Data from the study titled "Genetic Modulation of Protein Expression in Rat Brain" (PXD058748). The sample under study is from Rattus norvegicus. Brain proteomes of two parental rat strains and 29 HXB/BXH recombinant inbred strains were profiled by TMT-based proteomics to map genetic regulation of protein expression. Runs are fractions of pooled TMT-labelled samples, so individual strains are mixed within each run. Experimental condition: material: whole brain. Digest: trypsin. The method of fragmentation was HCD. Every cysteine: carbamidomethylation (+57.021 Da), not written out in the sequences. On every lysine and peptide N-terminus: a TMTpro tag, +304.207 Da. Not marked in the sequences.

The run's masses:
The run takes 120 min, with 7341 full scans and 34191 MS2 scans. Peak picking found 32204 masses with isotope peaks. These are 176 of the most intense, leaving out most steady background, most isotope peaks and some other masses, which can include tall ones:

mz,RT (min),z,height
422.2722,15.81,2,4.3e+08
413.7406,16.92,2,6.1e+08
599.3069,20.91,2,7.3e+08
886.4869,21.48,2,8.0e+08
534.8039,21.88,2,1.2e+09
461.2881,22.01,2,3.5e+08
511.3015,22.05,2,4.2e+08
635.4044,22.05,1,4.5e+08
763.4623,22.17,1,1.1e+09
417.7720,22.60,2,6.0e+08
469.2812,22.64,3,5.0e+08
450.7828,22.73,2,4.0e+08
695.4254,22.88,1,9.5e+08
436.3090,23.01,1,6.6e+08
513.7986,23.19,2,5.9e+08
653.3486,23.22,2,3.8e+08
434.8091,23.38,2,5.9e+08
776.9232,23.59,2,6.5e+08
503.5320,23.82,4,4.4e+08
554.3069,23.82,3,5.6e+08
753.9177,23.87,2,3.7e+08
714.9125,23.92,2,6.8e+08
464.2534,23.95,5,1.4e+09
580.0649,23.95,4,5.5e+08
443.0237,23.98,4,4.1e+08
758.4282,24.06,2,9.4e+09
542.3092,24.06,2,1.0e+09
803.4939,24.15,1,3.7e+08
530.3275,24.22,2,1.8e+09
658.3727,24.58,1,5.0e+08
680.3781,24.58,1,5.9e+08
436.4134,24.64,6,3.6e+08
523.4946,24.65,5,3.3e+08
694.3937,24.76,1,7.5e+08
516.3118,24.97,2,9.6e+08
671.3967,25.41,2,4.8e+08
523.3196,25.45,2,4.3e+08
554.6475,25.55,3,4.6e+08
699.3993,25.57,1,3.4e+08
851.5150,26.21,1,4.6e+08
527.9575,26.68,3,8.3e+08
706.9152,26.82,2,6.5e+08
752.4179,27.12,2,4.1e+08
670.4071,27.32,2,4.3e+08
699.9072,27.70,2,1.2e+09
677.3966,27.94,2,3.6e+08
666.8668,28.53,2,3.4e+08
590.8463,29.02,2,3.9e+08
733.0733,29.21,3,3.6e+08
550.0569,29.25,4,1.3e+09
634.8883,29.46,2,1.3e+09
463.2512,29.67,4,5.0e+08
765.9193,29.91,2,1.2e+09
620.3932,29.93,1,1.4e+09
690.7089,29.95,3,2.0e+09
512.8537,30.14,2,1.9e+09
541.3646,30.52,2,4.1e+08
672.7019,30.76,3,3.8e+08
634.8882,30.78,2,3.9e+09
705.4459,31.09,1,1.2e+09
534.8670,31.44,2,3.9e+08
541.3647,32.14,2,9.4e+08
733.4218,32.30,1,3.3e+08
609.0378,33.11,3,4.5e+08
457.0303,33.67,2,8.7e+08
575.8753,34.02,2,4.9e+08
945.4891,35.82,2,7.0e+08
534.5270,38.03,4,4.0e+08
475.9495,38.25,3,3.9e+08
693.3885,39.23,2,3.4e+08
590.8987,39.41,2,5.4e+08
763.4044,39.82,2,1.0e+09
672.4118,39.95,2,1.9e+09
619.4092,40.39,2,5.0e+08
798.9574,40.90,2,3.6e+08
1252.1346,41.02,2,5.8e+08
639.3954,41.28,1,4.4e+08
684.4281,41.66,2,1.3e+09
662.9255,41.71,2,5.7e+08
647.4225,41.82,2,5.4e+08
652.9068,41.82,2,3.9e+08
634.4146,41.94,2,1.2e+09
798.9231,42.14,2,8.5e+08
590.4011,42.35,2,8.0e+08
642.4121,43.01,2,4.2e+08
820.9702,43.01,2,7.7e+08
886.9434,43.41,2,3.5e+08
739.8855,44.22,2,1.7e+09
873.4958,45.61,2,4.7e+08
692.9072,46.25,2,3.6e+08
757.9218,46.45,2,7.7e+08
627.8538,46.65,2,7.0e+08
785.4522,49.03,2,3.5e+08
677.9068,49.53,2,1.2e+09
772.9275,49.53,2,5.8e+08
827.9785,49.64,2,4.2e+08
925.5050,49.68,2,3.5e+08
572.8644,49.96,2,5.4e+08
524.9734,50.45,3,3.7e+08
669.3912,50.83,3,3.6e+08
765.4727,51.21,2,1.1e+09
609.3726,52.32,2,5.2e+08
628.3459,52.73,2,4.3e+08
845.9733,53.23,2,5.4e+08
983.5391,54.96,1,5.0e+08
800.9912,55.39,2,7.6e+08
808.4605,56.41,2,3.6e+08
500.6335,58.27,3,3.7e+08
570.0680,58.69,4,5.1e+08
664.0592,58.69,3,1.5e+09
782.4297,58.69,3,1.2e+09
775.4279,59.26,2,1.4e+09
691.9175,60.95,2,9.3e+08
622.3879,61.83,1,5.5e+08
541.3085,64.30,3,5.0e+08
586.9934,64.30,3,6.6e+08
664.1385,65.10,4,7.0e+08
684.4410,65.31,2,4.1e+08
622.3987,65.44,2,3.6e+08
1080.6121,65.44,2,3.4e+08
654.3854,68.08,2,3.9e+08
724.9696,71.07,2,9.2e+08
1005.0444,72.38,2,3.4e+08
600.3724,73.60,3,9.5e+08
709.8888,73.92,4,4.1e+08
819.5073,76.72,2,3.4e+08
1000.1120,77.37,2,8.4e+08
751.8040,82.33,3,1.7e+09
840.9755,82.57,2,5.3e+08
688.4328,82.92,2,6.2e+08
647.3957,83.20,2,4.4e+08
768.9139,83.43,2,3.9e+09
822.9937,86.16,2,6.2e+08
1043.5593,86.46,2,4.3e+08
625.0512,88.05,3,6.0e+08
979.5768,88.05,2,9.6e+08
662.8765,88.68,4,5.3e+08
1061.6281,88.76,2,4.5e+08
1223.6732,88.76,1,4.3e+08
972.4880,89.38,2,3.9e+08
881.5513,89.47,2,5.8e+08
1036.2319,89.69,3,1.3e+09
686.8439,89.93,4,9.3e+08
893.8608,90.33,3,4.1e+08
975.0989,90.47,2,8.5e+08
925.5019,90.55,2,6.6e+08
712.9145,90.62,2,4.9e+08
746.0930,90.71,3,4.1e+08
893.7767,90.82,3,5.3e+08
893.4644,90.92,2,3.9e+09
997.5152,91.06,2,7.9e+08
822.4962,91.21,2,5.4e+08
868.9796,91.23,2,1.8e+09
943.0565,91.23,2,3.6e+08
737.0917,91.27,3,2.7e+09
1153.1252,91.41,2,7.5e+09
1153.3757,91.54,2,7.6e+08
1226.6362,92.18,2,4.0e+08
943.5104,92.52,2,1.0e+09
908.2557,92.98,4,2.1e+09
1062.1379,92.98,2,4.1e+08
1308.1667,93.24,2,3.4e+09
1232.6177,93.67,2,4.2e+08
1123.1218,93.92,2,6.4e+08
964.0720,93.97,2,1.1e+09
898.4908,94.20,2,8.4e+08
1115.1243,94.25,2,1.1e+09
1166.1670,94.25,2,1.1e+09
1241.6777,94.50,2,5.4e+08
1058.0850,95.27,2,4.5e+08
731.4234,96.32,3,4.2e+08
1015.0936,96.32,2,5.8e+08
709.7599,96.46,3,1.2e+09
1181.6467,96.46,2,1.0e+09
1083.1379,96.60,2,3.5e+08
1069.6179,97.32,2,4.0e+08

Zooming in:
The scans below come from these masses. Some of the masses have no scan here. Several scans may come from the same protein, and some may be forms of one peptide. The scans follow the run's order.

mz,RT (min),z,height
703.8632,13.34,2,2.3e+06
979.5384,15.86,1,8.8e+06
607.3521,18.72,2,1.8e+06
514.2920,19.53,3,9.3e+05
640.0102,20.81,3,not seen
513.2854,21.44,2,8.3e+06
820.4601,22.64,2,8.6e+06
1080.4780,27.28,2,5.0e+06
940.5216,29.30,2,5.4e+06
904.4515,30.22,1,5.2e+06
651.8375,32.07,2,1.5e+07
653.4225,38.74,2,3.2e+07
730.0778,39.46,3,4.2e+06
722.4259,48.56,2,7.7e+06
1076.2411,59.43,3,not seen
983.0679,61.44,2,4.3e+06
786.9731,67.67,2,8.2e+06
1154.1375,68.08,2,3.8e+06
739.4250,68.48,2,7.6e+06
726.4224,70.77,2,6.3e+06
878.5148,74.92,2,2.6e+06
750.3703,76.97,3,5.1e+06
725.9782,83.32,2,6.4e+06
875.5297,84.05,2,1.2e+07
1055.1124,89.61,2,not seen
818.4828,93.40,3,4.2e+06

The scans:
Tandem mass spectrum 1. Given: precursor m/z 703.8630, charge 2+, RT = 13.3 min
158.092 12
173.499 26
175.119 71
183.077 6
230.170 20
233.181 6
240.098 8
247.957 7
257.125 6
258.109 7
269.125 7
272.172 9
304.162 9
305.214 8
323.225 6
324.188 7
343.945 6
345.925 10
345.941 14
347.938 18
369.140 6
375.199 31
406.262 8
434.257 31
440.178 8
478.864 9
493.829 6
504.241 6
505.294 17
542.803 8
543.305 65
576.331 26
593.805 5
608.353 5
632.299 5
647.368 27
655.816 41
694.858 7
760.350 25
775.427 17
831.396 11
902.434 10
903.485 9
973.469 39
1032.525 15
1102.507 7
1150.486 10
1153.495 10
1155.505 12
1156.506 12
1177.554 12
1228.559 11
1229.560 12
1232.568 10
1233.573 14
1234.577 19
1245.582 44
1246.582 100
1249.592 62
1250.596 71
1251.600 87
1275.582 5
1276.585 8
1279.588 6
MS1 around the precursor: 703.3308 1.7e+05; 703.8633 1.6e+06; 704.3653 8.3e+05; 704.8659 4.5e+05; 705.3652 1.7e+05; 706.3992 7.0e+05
Call: EAAAQQEAER, very strong
From: TBC1 domain family member 20 (Tbc1d20, F7EVY6)
Annotation:
158.092,y1-NH3
175.119,y1
304.162,y2
305.214,whole tag
375.199,y3
406.262,a1
434.257,b1
504.241,y4
505.294,b2
576.331,b3
632.299,y5
647.368,b4
694.858,prec-H2O++
775.427,b5
831.396,y7
902.434,y8
903.485,b6
973.469,y9
1032.525,b7

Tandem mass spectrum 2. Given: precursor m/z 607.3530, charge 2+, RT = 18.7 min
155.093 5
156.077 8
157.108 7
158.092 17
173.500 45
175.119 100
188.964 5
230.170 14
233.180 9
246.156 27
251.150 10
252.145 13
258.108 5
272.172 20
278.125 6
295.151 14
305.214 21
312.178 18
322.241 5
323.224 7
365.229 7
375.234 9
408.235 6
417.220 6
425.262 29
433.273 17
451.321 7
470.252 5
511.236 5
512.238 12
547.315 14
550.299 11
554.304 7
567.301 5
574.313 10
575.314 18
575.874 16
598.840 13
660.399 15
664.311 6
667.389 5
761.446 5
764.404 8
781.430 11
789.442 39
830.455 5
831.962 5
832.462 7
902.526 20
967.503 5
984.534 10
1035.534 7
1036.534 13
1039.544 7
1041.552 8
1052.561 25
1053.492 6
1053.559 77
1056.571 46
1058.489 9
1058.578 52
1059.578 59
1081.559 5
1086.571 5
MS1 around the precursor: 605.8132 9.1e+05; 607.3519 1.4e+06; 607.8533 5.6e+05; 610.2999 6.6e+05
Call: QNLEIHR, very strong
From: RNA-binding protein 10 (Rbm10, P70501)
Annotation:
157.108,y1-H2O
158.092,y1-NH3
175.119,y1
295.151,y2-NH3
305.214,whole tag
312.178,y2
408.235,y3-NH3
425.262,y3
433.273,b1
547.315,b2
554.304,y4
598.840,prec-NH3++
660.399,b3
667.389,y5
761.446,a4
764.404,y6-NH3
781.430,y6
789.442,b4
902.526,b5

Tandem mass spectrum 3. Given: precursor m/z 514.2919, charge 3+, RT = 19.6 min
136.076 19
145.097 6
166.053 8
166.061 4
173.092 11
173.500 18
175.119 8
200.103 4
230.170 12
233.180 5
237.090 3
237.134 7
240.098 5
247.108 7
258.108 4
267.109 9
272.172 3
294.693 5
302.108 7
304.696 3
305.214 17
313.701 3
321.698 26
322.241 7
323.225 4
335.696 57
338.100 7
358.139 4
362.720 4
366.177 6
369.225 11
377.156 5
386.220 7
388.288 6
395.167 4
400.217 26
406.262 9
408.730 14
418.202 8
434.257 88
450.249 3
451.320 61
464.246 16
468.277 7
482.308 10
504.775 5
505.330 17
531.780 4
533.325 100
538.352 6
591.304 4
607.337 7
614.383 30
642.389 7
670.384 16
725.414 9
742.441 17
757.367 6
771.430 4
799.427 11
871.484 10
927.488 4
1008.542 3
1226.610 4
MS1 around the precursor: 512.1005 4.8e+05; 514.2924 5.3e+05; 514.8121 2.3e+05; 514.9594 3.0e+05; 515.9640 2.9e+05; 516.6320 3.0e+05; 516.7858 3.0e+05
Call: EVHEQYK, very strong
From: Ro60, Y RNA binding protein (Ro60, A0ABK0LK12)
Annotation:
136.076,Y immonium
237.134,int(VH)
240.098,int(EQ-H2O)
258.108,int(EQ)
267.109,int(HE)
305.214,whole tag
335.696,b3++
366.177,int(VHE)
377.156,int(HEQ-H2O)
395.167,int(HEQ)
400.217,b4++
406.262,a1
434.257,b1
451.320,y1
464.246,b5++
504.775,y5++
505.330,a2
533.325,b2
614.383,y2
642.389,a3
670.384,b3
725.414,y3-NH3
742.441,y3
771.430,a4
799.427,b4
871.484,y4
927.488,b5
1008.542,y5

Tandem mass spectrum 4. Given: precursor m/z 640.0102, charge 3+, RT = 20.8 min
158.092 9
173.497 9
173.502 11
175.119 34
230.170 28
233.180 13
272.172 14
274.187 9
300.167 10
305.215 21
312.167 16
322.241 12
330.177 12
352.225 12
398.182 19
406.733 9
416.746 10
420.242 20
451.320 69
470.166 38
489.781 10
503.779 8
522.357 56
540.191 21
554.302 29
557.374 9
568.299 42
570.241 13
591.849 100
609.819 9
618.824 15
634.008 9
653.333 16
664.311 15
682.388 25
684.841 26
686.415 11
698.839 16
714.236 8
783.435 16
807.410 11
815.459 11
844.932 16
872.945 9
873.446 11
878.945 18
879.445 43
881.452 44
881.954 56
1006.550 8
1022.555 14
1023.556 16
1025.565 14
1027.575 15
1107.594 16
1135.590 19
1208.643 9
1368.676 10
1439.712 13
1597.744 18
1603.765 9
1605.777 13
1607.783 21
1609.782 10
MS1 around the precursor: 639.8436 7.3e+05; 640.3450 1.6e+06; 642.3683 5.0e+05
Call: RIEESSETCAK, very strong
From: Tyrosine-protein kinase Fer (Fer, P09760)
Annotation:
305.215,whole tag
352.225,b3++
416.746,b4++
451.320,y1
503.779,b6++
522.357,y2
557.374,b2-NH3
568.299,b7++
609.819,b8-H2O++
618.824,b8++
634.008,prec-H2O+++
664.311,y9-NH3++
682.388,y3
686.415,b3-NH3
698.839,b9++
783.435,y4
815.459,b4-NH3
1006.550,b6
1107.594,a7
1135.590,b7
1439.712,y10-H2O

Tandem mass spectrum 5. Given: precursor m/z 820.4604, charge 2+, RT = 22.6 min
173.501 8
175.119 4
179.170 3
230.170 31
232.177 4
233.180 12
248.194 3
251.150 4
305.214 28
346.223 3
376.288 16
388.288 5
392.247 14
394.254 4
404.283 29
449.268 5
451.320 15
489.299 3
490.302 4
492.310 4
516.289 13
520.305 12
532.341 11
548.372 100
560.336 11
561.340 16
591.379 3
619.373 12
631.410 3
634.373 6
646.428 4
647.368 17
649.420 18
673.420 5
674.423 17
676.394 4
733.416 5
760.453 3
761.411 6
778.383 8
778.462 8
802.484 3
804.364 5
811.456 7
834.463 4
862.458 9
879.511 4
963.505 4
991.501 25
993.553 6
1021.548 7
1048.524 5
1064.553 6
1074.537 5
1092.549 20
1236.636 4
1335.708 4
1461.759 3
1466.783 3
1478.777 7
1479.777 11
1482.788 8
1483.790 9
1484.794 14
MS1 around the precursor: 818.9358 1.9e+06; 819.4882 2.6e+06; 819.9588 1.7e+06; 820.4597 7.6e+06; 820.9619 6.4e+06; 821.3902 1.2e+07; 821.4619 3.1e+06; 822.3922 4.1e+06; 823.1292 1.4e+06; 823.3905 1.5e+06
Call: VQDNTETPK, very strong
From: Rab proteins geranylgeranyltransferase component A 1 (Chm, P37727)
Annotation:
305.214,whole tag
376.288,a1
404.283,b1
451.320,y1
532.341,b2
548.372,y2
619.373,a3
631.410,y3-H2O
647.368,b3
649.420,y3
733.416,a4
760.453,y4-H2O
761.411,b4
778.462,y4
811.456,prec-H2O++
834.463,a5
862.458,b5
879.511,y5
963.505,a6
991.501,b6
993.553,y6
1064.553,a7
1074.537,b7-H2O
1092.549,b7
1236.636,y8

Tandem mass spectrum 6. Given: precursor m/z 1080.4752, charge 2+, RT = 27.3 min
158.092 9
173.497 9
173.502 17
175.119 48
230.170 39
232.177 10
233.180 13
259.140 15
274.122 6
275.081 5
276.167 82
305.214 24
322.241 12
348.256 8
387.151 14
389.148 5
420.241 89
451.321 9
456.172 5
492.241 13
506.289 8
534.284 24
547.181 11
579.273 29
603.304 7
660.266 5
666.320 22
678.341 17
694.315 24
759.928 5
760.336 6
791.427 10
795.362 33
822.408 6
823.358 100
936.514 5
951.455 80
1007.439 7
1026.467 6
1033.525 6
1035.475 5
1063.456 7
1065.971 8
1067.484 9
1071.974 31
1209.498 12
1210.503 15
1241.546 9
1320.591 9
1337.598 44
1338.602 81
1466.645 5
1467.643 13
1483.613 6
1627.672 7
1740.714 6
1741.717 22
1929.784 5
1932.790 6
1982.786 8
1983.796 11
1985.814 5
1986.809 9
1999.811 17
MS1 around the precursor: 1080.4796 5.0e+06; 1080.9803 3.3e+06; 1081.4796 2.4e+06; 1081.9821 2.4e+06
Call: DNCEPSSDCLVSSETR, very strong
From: Zinc finger FYVE domain-containing protein (Zfyve9, A6JYW0)
Annotation:
158.092,y1-NH3
175.119,y1
259.140,y2-NH3
274.122,int(CL)
275.081,int(NC)
276.167,y2
305.214,whole tag
387.151,int(PSSD)
389.148,int(DCL)
420.241,b1
492.241,y4
506.289,a2
534.284,b2
547.181,int(PSSDC)
579.273,y5
660.266,int(PSSDCL)
666.320,a3
678.341,y6
694.315,b3
791.427,y7
795.362,a4
823.358,b4
951.455,y8
1007.439,b6
1071.974,prec-NH3++
1209.498,b8
1210.503,b8 13C
1337.598,y12
1466.645,y13
1740.714,y15

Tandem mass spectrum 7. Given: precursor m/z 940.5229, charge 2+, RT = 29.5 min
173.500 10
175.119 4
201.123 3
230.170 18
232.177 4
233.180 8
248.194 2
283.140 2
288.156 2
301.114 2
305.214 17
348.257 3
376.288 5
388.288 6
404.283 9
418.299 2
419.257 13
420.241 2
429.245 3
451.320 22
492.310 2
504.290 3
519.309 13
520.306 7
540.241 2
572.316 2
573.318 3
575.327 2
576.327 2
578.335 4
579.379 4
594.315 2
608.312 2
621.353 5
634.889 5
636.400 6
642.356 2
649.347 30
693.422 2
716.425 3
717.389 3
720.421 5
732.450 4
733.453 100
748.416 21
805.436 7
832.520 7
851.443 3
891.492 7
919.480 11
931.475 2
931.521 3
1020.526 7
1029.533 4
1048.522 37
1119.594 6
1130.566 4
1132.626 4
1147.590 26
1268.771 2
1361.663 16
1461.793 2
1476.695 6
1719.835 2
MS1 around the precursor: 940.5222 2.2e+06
Call: NTEVGNEVPGQK, very strong
From: protein-tyrosine-phosphatase (Ptprj, A0A0G2JXZ9)
Annotation:
283.140,int(PGQ)
301.114,int(GNE)
305.214,whole tag
419.257,b1
451.320,y1
492.310,a2
520.306,b2
579.379,y2
621.353,a3
636.400,y3
649.347,b3
716.425,y4-NH3
720.421,a4
733.453,y4
748.416,b4
805.436,b5
832.520,y5
919.480,b6
931.521,prec-H2O++
1020.526,a7
1048.522,b7
1119.594,a8
1130.566,b8-NH3
1132.626,y8
1147.590,b8
1461.793,y11

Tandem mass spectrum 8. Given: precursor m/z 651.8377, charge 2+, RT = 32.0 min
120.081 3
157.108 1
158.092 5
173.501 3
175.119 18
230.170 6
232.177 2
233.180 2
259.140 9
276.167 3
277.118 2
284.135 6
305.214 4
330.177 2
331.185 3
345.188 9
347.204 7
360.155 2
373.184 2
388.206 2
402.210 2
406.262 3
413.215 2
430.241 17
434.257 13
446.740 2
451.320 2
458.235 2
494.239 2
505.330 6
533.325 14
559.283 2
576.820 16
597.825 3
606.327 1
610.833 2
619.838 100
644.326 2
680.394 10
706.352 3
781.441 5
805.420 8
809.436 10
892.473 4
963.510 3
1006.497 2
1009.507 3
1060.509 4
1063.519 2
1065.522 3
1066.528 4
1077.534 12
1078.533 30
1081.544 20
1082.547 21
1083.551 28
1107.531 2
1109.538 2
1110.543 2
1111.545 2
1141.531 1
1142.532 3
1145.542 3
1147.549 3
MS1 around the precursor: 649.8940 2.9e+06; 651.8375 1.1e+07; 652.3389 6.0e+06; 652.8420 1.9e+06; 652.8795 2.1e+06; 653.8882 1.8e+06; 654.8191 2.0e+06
Call: EVFEM[Oxidation]ATR, very strong
From: Transforming protein RhoA (Rhoa, P61589)
Annotation:
120.081,F immonium
157.108,y1-H2O
158.092,y1-NH3
175.119,y1
259.140,y2-NH3
276.167,y2
305.214,whole tag
330.177,y3-NH3
347.204,y3
406.262,a1
430.241,y4-CH4SO
434.257,b1
494.239,y4
505.330,a2
533.325,b2
559.283,y5-CH4SO
619.838,prec-CH4SO++
680.394,b3
706.352,y6-CH4SO
781.441,a4
805.420,y7-CH4SO
809.436,b4
892.473,b5-CH4SO
963.510,b6-CH4SO
1009.507,b6-H2O
1110.543,b7-H2O
1111.545,b7-H2O 13C

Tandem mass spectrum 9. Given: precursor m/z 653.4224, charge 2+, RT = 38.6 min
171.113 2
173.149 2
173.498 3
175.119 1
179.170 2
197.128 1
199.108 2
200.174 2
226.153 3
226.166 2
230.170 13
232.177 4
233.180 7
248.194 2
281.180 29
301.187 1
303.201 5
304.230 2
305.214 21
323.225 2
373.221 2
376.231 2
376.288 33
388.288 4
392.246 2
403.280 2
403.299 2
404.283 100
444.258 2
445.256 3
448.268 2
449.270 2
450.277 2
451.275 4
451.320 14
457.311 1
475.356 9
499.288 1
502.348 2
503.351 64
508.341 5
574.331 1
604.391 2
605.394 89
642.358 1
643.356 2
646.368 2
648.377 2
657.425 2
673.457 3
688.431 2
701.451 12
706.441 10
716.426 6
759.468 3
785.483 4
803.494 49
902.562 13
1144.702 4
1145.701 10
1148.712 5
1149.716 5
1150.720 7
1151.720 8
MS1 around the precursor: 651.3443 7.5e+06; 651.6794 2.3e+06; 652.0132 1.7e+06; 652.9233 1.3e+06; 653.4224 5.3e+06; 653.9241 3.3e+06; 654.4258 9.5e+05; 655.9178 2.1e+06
Call: VVPTPGK, very strong
From: Nucleolin (Ncl, P13383)
Annotation:
171.113,int(PT-CO)
197.128,int(VP)
199.108,int(PT)
305.214,whole tag
376.288,a1
404.283,b1
451.320,y1
475.356,a2
503.351,b2
508.341,y2
605.394,y3
673.457,a4
688.431,y4-H2O
701.451,b4
706.441,y4
785.483,y5-H2O
803.494,y5
902.562,y6

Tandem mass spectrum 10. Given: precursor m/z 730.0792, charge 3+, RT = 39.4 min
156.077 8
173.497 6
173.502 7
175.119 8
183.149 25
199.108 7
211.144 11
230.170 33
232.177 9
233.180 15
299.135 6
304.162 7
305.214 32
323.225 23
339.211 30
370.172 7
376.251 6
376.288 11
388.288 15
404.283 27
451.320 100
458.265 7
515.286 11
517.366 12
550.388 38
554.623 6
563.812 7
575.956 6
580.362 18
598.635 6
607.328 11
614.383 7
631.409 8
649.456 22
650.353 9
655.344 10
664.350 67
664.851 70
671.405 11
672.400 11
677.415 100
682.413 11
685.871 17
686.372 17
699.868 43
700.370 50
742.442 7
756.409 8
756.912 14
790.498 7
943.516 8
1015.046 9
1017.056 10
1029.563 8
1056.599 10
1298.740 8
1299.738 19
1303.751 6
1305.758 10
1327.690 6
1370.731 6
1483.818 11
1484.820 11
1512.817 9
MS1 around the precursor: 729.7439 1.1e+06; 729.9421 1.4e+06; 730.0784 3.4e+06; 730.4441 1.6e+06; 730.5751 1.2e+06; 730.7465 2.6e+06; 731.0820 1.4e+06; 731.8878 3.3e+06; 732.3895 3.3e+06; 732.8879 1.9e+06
Call: ERVPENPSNALPEK, very strong
From: Small ribosomal subunit protein uS15m (Mrps15, Q5XI37)
Annotation:
299.135,int(NPS)
305.214,whole tag
339.211,y3++
370.172,int(PSNA)
451.320,y1
458.265,b5++
515.286,b6++
563.812,b7++
580.362,y2
607.328,b8++
655.344,b9-H2O++
664.350,b9++
664.851,b9++ 13C
672.400,b3-NH3
677.415,y3
699.868,b10++
700.370,b10++ 13C
756.409,b11++
790.498,y4
1029.563,b6
1327.690,b9

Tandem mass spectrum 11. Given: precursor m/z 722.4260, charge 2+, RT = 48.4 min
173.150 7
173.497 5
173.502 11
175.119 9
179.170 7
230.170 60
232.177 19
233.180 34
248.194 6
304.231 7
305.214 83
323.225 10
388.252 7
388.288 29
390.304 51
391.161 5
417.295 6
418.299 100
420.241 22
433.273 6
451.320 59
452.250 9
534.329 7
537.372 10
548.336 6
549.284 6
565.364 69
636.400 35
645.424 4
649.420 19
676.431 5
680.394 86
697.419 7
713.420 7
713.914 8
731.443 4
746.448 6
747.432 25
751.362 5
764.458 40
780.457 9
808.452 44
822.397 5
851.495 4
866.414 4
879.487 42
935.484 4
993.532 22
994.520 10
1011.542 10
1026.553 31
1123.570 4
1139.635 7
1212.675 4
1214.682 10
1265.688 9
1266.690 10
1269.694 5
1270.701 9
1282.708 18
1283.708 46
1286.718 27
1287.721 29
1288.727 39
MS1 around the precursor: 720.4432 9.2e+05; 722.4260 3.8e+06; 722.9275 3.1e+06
Call: LFDQANK, very strong
From: Tight junction protein 2 (Tjp2, A0ABK0LFN1)
Annotation:
305.214,whole tag
390.304,a1
391.161,int(FDQ)
418.299,b1
451.320,y1
537.372,a2
548.336,y2-NH3
565.364,b2
636.400,y3
680.394,b3
713.420,prec-H2O++
713.914,prec-NH3++
746.448,y4-H2O
747.432,y4-NH3
764.458,y4
780.457,a4
808.452,b4
851.495,a5
879.487,b5
993.532,b6
1026.553,y6

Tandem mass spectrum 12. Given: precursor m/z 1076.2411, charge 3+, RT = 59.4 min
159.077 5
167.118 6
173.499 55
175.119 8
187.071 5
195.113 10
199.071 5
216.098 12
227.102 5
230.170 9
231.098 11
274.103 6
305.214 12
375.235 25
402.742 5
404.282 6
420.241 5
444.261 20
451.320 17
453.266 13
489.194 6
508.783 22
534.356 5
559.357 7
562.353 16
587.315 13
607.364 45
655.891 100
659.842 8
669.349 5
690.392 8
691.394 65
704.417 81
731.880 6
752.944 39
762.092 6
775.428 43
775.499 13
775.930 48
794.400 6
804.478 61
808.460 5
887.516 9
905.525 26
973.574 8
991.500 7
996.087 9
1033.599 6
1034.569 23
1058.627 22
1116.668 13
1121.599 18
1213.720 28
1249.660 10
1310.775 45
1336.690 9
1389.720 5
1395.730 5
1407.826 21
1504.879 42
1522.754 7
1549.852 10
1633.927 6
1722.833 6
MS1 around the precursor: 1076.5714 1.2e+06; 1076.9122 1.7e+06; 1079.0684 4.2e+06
Call: GSLEITESQSADAEPPPPPKPDLSR, very strong
From: Palmitoyltransferase ZDHHC5 (Zdhhc5, Q2THW7)
Annotation:
159.077,int(SA)
167.118,int(PP-CO)
175.119,y1
187.071,int(AD)
195.113,int(PP)
216.098,int(SQ)
227.102,int(EP)
231.098,int(TE)
274.103,int(SAD)
305.214,whole tag
375.235,y3
534.356,a3
562.353,b3
587.315,y5
607.364,y8++
655.891,y9++
691.394,b4
704.417,y10++
752.944,y11++
804.478,b5
808.460,y12-H2O++
887.516,b6-H2O
905.525,b6
1034.569,b7
1116.668,y7
1121.599,b8
1213.720,y8
1249.660,b9
1310.775,y9
1336.690,b10
1389.720,y23++
1407.826,y10
1504.879,y11
1522.754,b12
1633.927,y12
1722.833,b14

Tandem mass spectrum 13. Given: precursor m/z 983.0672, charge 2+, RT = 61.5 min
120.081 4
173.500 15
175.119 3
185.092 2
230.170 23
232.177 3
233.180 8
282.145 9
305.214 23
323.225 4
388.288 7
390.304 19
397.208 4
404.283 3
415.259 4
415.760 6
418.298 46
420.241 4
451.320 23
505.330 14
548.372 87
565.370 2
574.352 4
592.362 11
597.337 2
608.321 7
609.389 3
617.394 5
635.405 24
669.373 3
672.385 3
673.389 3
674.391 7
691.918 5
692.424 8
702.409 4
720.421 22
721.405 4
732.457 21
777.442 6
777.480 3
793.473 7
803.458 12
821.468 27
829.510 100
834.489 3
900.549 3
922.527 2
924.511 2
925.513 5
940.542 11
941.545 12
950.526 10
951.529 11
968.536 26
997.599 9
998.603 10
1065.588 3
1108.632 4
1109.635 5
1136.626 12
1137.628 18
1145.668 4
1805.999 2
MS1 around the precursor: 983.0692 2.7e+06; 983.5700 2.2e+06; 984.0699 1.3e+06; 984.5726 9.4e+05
Call: ISSQTFPAPPSPK, very strong
From: ATP synthase F(0) complex subunit 8 (Mt-atp8, P11608)
Annotation:
120.081,F immonium
185.092,int(PS)
282.145,int(PPS)
305.214,whole tag
390.304,a1
418.298,b1
451.320,y1
505.330,b2
548.372,y2
574.352,b3-H2O
592.362,b3
617.394,y3-H2O
635.405,y3
692.424,a4
702.409,b4-H2O
720.421,b4
732.457,y4
793.473,a5
803.458,b5-H2O
821.468,b5
829.510,y5
900.549,y6
940.542,a6
941.545,a6 13C
950.526,b6-H2O
951.529,b6-H2O 13C
968.536,b6
997.599,y7
998.603,y7 13C
1065.588,b7
1108.632,a8
1109.635,a8 13C
1136.626,b8

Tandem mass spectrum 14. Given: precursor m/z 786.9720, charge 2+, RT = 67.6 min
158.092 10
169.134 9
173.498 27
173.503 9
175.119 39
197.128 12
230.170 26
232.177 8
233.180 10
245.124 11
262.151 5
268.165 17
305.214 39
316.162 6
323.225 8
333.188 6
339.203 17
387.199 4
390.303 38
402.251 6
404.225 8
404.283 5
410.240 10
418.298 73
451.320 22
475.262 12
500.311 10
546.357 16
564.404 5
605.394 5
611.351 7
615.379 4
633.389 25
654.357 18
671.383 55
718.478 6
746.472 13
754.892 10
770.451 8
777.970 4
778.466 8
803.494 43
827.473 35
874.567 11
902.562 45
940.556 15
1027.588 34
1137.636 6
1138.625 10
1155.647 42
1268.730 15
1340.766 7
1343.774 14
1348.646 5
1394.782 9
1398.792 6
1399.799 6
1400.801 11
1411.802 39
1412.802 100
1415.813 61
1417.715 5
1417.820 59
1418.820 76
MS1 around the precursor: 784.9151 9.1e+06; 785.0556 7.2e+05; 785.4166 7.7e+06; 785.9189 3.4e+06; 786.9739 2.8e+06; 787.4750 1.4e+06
Call: LQSLGVPVAAASR, very strong
From: Magnesium-dependent phosphatase 1 (Mdp1, D4A4U3)
Annotation:
158.092,y1-NH3
169.134,int(VP-CO)
175.119,y1
197.128,int(VP)
245.124,y2-NH3
262.151,y2
268.165,int(PVA)
305.214,whole tag
316.162,y3-NH3
333.188,y3
339.203,int(PVAA)
387.199,y4-NH3
390.303,a1
404.225,y4
410.240,int(PVAAA)
418.298,b1
475.262,y5
546.357,b2
605.394,a3
615.379,b3-H2O
633.389,b3
654.357,y7-NH3
671.383,y7
718.478,a4
746.472,b4
770.451,y8
777.970,prec-H2O++
778.466,prec-NH3++
803.494,b5
827.473,y9
874.567,a6
902.562,b6
940.556,y10
1027.588,y11
1137.636,y12-H2O
1138.625,y12-NH3
1155.647,y12

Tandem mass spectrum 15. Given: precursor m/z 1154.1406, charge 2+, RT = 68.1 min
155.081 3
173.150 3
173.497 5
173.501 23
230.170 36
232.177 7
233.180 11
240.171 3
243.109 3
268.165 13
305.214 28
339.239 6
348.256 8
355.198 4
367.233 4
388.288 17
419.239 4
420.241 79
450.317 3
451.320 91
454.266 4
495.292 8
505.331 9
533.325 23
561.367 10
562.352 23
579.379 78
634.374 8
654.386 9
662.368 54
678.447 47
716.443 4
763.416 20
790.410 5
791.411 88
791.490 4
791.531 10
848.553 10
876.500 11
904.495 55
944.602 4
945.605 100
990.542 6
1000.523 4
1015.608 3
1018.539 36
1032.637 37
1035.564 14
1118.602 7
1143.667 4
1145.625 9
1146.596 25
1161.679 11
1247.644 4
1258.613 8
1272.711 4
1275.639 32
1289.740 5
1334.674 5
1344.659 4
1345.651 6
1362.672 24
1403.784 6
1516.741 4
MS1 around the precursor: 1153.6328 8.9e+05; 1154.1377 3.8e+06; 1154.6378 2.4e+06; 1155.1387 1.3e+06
Call: DLEELNQESPGLVQK, very strong
From: Pleckstrin homology domain containing O2 (Plekho2, D3Z9K4)
Annotation:
155.081,int(PG)
243.109,int(NQ)
268.165,int(PGL)
305.214,whole tag
355.198,int(SPGL)
367.233,int(PGLV)
420.241,b1
451.320,y1
495.292,int(PGLVQ)
505.331,a2
533.325,b2
561.367,y2-H2O
562.352,y2-NH3
579.379,y2
634.374,a3
662.368,b3
678.447,y3
763.416,a4
791.411,b4
791.531,y4
848.553,y5
876.500,a5
904.495,b5
945.605,y6
990.542,a6
1000.523,b6-H2O
1015.608,y7-NH3
1018.539,b6
1032.637,y7
1118.602,a7
1143.667,y8-H2O
1145.625,prec-NH3++
1146.596,b7
1161.679,y8
1247.644,a8
1258.613,b8-NH3
1272.711,y9-NH3
1275.639,b8
1289.740,y9
1334.674,a9
1344.659,b9-H2O
1345.651,b9-NH3
1362.672,b9
1403.784,y10
1516.741,b11

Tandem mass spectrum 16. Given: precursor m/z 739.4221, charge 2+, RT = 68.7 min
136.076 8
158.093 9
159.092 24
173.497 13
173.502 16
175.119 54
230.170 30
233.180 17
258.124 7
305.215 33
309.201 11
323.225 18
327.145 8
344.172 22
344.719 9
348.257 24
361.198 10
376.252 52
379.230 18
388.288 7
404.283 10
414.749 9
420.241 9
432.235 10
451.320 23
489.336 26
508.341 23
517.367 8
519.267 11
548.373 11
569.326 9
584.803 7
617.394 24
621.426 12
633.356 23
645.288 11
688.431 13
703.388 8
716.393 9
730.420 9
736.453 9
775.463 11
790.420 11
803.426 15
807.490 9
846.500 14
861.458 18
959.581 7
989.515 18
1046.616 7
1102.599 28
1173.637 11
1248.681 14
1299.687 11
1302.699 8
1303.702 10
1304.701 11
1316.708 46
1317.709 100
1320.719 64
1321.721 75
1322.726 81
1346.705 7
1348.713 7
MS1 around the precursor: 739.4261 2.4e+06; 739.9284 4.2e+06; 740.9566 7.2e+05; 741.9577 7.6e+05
Call: ALQASALSAWR, very strong
From: Fructose-bisphosphate aldolase C (Aldoc, P09117)
Annotation:
158.093,y1-NH3
159.092,W immonium
175.119,y1
305.215,whole tag
344.172,y2-NH3
348.257,a1
361.198,y2
376.252,b1
432.235,y3
489.336,b2
519.267,y4
617.394,b3
688.431,b4
703.388,y6
730.420,prec-H2O++
775.463,b5
790.420,y7
846.500,b6
861.458,y8
959.581,b7
989.515,y9
1046.616,b8
1102.599,y10

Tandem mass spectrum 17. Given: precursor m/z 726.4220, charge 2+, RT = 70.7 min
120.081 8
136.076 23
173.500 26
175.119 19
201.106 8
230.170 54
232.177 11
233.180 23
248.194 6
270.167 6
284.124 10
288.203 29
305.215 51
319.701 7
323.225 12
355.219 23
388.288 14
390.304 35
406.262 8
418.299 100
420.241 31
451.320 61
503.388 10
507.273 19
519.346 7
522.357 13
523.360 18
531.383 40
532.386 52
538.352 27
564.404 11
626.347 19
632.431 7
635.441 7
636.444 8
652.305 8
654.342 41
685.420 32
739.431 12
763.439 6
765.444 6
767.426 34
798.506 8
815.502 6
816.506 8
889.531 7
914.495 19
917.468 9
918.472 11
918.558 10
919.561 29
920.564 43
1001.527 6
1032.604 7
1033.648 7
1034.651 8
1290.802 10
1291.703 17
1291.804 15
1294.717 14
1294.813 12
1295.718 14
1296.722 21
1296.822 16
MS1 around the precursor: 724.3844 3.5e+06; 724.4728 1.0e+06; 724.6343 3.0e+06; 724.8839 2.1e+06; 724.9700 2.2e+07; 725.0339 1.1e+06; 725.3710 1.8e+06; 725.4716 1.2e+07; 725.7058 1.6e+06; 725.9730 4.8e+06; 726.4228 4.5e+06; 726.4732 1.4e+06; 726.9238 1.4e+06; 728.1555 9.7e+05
Call: DSFIFSK, very strong
From: Mast/stem cell growth factor receptor (Kit, Q63116)
Annotation:
120.081,F immonium
305.215,whole tag
420.241,b1
451.320,y1
507.273,b2
538.352,y2
626.347,a3
654.342,b3
685.420,y3
739.431,a4
767.426,b4
798.506,y4
914.495,b5
1001.527,b6
1032.604,y6

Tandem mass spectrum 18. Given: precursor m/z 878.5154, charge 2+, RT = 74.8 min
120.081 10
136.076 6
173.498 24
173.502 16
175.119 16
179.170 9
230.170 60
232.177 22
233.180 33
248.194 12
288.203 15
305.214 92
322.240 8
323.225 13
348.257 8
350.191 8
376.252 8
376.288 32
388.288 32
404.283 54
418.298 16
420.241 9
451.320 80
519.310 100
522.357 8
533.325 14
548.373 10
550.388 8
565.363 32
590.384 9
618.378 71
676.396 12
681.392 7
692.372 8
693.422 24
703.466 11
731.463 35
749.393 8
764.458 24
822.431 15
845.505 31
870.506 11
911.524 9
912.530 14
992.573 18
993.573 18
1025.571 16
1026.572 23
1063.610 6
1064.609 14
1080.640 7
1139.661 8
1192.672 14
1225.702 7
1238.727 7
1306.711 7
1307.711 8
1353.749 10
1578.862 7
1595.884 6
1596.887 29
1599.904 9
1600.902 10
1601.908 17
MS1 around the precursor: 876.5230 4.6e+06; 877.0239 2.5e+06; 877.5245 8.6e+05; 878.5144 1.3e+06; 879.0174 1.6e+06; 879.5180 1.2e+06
Call: VDVINFAQNK, very strong
From: Protein transport protein sec16 (Sec16a, A0A8I5ZTA3)
Annotation:
120.081,F immonium
305.214,whole tag
376.288,a1
404.283,b1
451.320,y1
519.310,b2
565.363,y2
590.384,a3
618.378,b3
676.396,y3-NH3
693.422,y3
703.466,a4
731.463,b4
764.458,y4
845.505,b5
911.524,y5
992.573,b6
993.573,b6 13C
1025.571,y6
1063.610,b7

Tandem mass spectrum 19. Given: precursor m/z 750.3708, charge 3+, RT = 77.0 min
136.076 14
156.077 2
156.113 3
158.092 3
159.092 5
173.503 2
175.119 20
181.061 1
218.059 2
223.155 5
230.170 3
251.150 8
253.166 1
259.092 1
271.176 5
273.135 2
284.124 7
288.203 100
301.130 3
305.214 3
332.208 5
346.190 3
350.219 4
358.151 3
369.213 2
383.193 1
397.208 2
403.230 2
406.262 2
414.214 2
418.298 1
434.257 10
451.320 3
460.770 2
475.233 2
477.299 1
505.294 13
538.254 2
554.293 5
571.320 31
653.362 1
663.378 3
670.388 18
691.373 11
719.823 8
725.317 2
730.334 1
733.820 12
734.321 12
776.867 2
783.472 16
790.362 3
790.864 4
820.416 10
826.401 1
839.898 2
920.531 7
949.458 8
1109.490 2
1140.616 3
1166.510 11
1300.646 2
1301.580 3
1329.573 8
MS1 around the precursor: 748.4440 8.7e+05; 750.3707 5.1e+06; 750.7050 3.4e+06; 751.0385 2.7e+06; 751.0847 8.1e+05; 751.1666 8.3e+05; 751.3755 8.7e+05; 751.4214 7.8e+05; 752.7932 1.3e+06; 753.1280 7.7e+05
Call: EAWEECGYHLVPADLR, very strong
From: Uridine diphosphate glucose pyrophosphatase NUDT14 (Nudt14, D4A1D4)
Annotation:
136.076,Y immonium
158.092,y1-NH3
159.092,W immonium
175.119,y1
218.059,int(CG)
223.155,int(HL-CO)
251.150,int(HL)
259.092,int(EE)
271.176,y2-NH3
273.135,int(YH-CO)
284.124,int(PAD)
288.203,y2
301.130,int(YH)
305.214,whole tag
350.219,int(HLV)
358.151,int(GYH)
383.193,int(VPAD)
397.208,int(PADL)
403.230,y3
406.262,a1
414.214,int(YHL)
434.257,b1
460.770,y8++
477.299,a2
505.294,b2
554.293,y5-NH3
571.320,y5
653.362,y6-NH3
663.378,a3
670.388,y6
691.373,b3
733.820,b9++
734.321,b9++ 13C
783.472,y7
790.362,b10++
790.864,b10++ 13C
820.416,b4
839.898,b11++
920.531,y8
949.458,b5
1109.490,b6
1140.616,y10
1166.510,b7
1300.646,y11
1301.580,a8
1329.573,b8

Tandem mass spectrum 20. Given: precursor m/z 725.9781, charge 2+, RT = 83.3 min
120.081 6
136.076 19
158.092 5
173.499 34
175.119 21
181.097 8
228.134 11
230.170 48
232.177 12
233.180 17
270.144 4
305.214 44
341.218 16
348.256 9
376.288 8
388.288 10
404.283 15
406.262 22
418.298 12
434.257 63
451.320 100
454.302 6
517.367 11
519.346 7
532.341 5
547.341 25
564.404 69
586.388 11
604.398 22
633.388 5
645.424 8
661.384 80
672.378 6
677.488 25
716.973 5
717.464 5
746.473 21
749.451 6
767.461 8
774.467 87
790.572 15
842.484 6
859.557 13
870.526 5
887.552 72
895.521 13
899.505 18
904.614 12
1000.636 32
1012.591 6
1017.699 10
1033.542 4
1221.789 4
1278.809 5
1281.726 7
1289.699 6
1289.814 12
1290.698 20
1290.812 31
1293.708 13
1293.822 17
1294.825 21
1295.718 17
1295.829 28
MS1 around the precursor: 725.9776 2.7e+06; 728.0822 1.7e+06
Call: ELNLIIK, very strong
From: Son of sevenless homolog 1 (Drosophila) (Sos1, A6H9Q3)
Annotation:
228.134,int(LN)
305.214,whole tag
341.218,int(LNL)
406.262,a1
434.257,b1
451.320,y1
454.302,int(LNLI)
519.346,a2
547.341,b2
564.404,y2
633.388,a3
661.384,b3
677.488,y3
716.973,prec-H2O++
717.464,prec-NH3++
746.473,a4
774.467,b4
790.572,y4
859.557,a5
870.526,b5-NH3
887.552,b5
904.614,y5
1000.636,b6
1017.699,y6

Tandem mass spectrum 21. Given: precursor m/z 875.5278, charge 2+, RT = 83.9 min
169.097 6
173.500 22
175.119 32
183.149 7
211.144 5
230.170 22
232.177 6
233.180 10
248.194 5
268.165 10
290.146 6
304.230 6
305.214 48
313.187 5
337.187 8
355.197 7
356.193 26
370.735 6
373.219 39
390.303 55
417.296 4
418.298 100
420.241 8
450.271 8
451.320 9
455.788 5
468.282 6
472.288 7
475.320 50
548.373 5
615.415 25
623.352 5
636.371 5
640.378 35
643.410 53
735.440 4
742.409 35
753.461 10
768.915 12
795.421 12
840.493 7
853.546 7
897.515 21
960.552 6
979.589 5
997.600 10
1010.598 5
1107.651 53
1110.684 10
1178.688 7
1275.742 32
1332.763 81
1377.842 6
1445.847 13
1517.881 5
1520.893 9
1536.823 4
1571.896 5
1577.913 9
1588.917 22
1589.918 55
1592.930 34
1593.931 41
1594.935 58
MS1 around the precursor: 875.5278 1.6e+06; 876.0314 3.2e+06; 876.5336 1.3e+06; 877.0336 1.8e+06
Call: LGPAPLGSLPAVPTR, very strong
From: N-acylglucosamine 2-epimerase (Renbp, P51607)
Annotation:
169.097,int(PA)
175.119,y1
183.149,int(PL-CO)
211.144,int(PL)
268.165,int(PLG)
305.214,whole tag
355.197,int(PLGS)
356.193,y3-NH3
373.219,y3
390.303,a1
418.298,b1
468.282,int(PLGSL)
472.288,y4
475.320,b2
615.415,a4
623.352,y6-NH3
640.378,y6
643.410,b4
753.461,y7
840.493,y8
853.546,b6
897.515,y9
979.589,b8-H2O
997.600,b8
1010.598,y10
1107.651,y11
1110.684,b9
1178.688,y12
1275.742,y13
1332.763,y14
1377.842,b12

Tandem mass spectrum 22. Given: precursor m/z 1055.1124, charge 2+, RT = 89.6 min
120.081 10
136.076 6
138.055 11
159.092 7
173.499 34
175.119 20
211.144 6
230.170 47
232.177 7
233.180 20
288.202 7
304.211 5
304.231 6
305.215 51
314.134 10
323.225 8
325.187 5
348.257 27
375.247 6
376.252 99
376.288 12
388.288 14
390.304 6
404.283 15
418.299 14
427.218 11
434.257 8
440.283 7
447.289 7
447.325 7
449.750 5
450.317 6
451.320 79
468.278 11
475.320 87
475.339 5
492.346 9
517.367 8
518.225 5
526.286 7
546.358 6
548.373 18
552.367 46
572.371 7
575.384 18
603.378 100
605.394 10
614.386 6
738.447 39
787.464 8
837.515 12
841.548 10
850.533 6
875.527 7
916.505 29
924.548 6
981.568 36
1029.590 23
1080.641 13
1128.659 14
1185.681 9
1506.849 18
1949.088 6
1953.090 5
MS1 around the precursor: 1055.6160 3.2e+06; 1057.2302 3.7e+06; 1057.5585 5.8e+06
Call: AVQPSELVGSVWTK, very strong
From: Son of sevenless homolog 1 (Drosophila) (Sos1, A6H9Q3)
Annotation:
159.092,W immonium
305.215,whole tag
314.134,int(PSE)
325.187,int(VQP)
348.257,a1
376.252,b1
427.218,int(PSEL)
447.325,a2
451.320,y1
475.320,b2
526.286,int(PSELV)
552.367,y2
575.384,a3
603.378,b3
738.447,y3
787.464,b5
837.515,y4
916.505,b6
924.548,y5
981.568,y6
1029.590,b7
1080.641,y7
1128.659,b8
1185.681,b9
1506.849,y11

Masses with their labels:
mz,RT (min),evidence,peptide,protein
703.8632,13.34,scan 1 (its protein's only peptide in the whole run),EAAAQQEAER,Tbc1d20 (rests on one peptide)
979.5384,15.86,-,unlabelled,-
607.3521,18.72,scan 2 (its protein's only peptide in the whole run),QNLEIHR,Rbm10 (rests on one peptide)
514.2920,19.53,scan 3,EVHEQYK,Ro60
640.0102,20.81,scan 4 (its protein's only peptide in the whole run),RIEESSETCAK,Fer (rests on one peptide)
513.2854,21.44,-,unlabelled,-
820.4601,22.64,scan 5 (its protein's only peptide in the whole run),VQDNTETPK,Chm (rests on one peptide)
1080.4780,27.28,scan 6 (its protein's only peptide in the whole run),DNCEPSSDCLVSSETR,Zfyve9 (rests on one peptide)
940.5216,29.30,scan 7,NTEVGNEVPGQK,Ptprj
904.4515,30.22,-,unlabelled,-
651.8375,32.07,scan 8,EVFEM[Oxidation]ATR,Rhoa
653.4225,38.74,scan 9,VVPTPGK,Ncl
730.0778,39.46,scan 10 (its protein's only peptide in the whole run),ERVPENPSNALPEK,Mrps15 (rests on one peptide)
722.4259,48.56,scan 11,LFDQANK,Tjp2
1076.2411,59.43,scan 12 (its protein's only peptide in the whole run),GSLEITESQSADAEPPPPPKPDLSR,Zdhhc5 (rests on one peptide)
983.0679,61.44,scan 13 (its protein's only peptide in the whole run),ISSQTFPAPPSPK,Mt-atp8 (rests on one peptide)
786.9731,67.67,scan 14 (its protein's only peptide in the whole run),LQSLGVPVAAASR,Mdp1 (rests on one peptide)
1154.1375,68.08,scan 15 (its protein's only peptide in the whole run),DLEELNQESPGLVQK,Plekho2 (rests on one peptide)
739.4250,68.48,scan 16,ALQASALSAWR,Aldoc
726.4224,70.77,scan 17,DSFIFSK,Kit
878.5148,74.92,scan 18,VDVINFAQNK,Sec16a
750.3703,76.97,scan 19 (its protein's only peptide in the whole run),EAWEECGYHLVPADLR,Nudt14 (rests on one peptide)
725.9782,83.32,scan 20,ELNLIIK,Sos1
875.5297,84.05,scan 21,LGPAPLGSLPAVPTR,Renbp
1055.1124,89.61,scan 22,AVQPSELVGSVWTK,Sos1
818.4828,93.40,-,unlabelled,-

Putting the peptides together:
- Scans 20 and 22: 2 peptides of Son of sevenless homolog 1 (Drosophila) (Sos1, A6H9Q3). These scans cover residues 218-224 and 798-811 of its 1319 residues.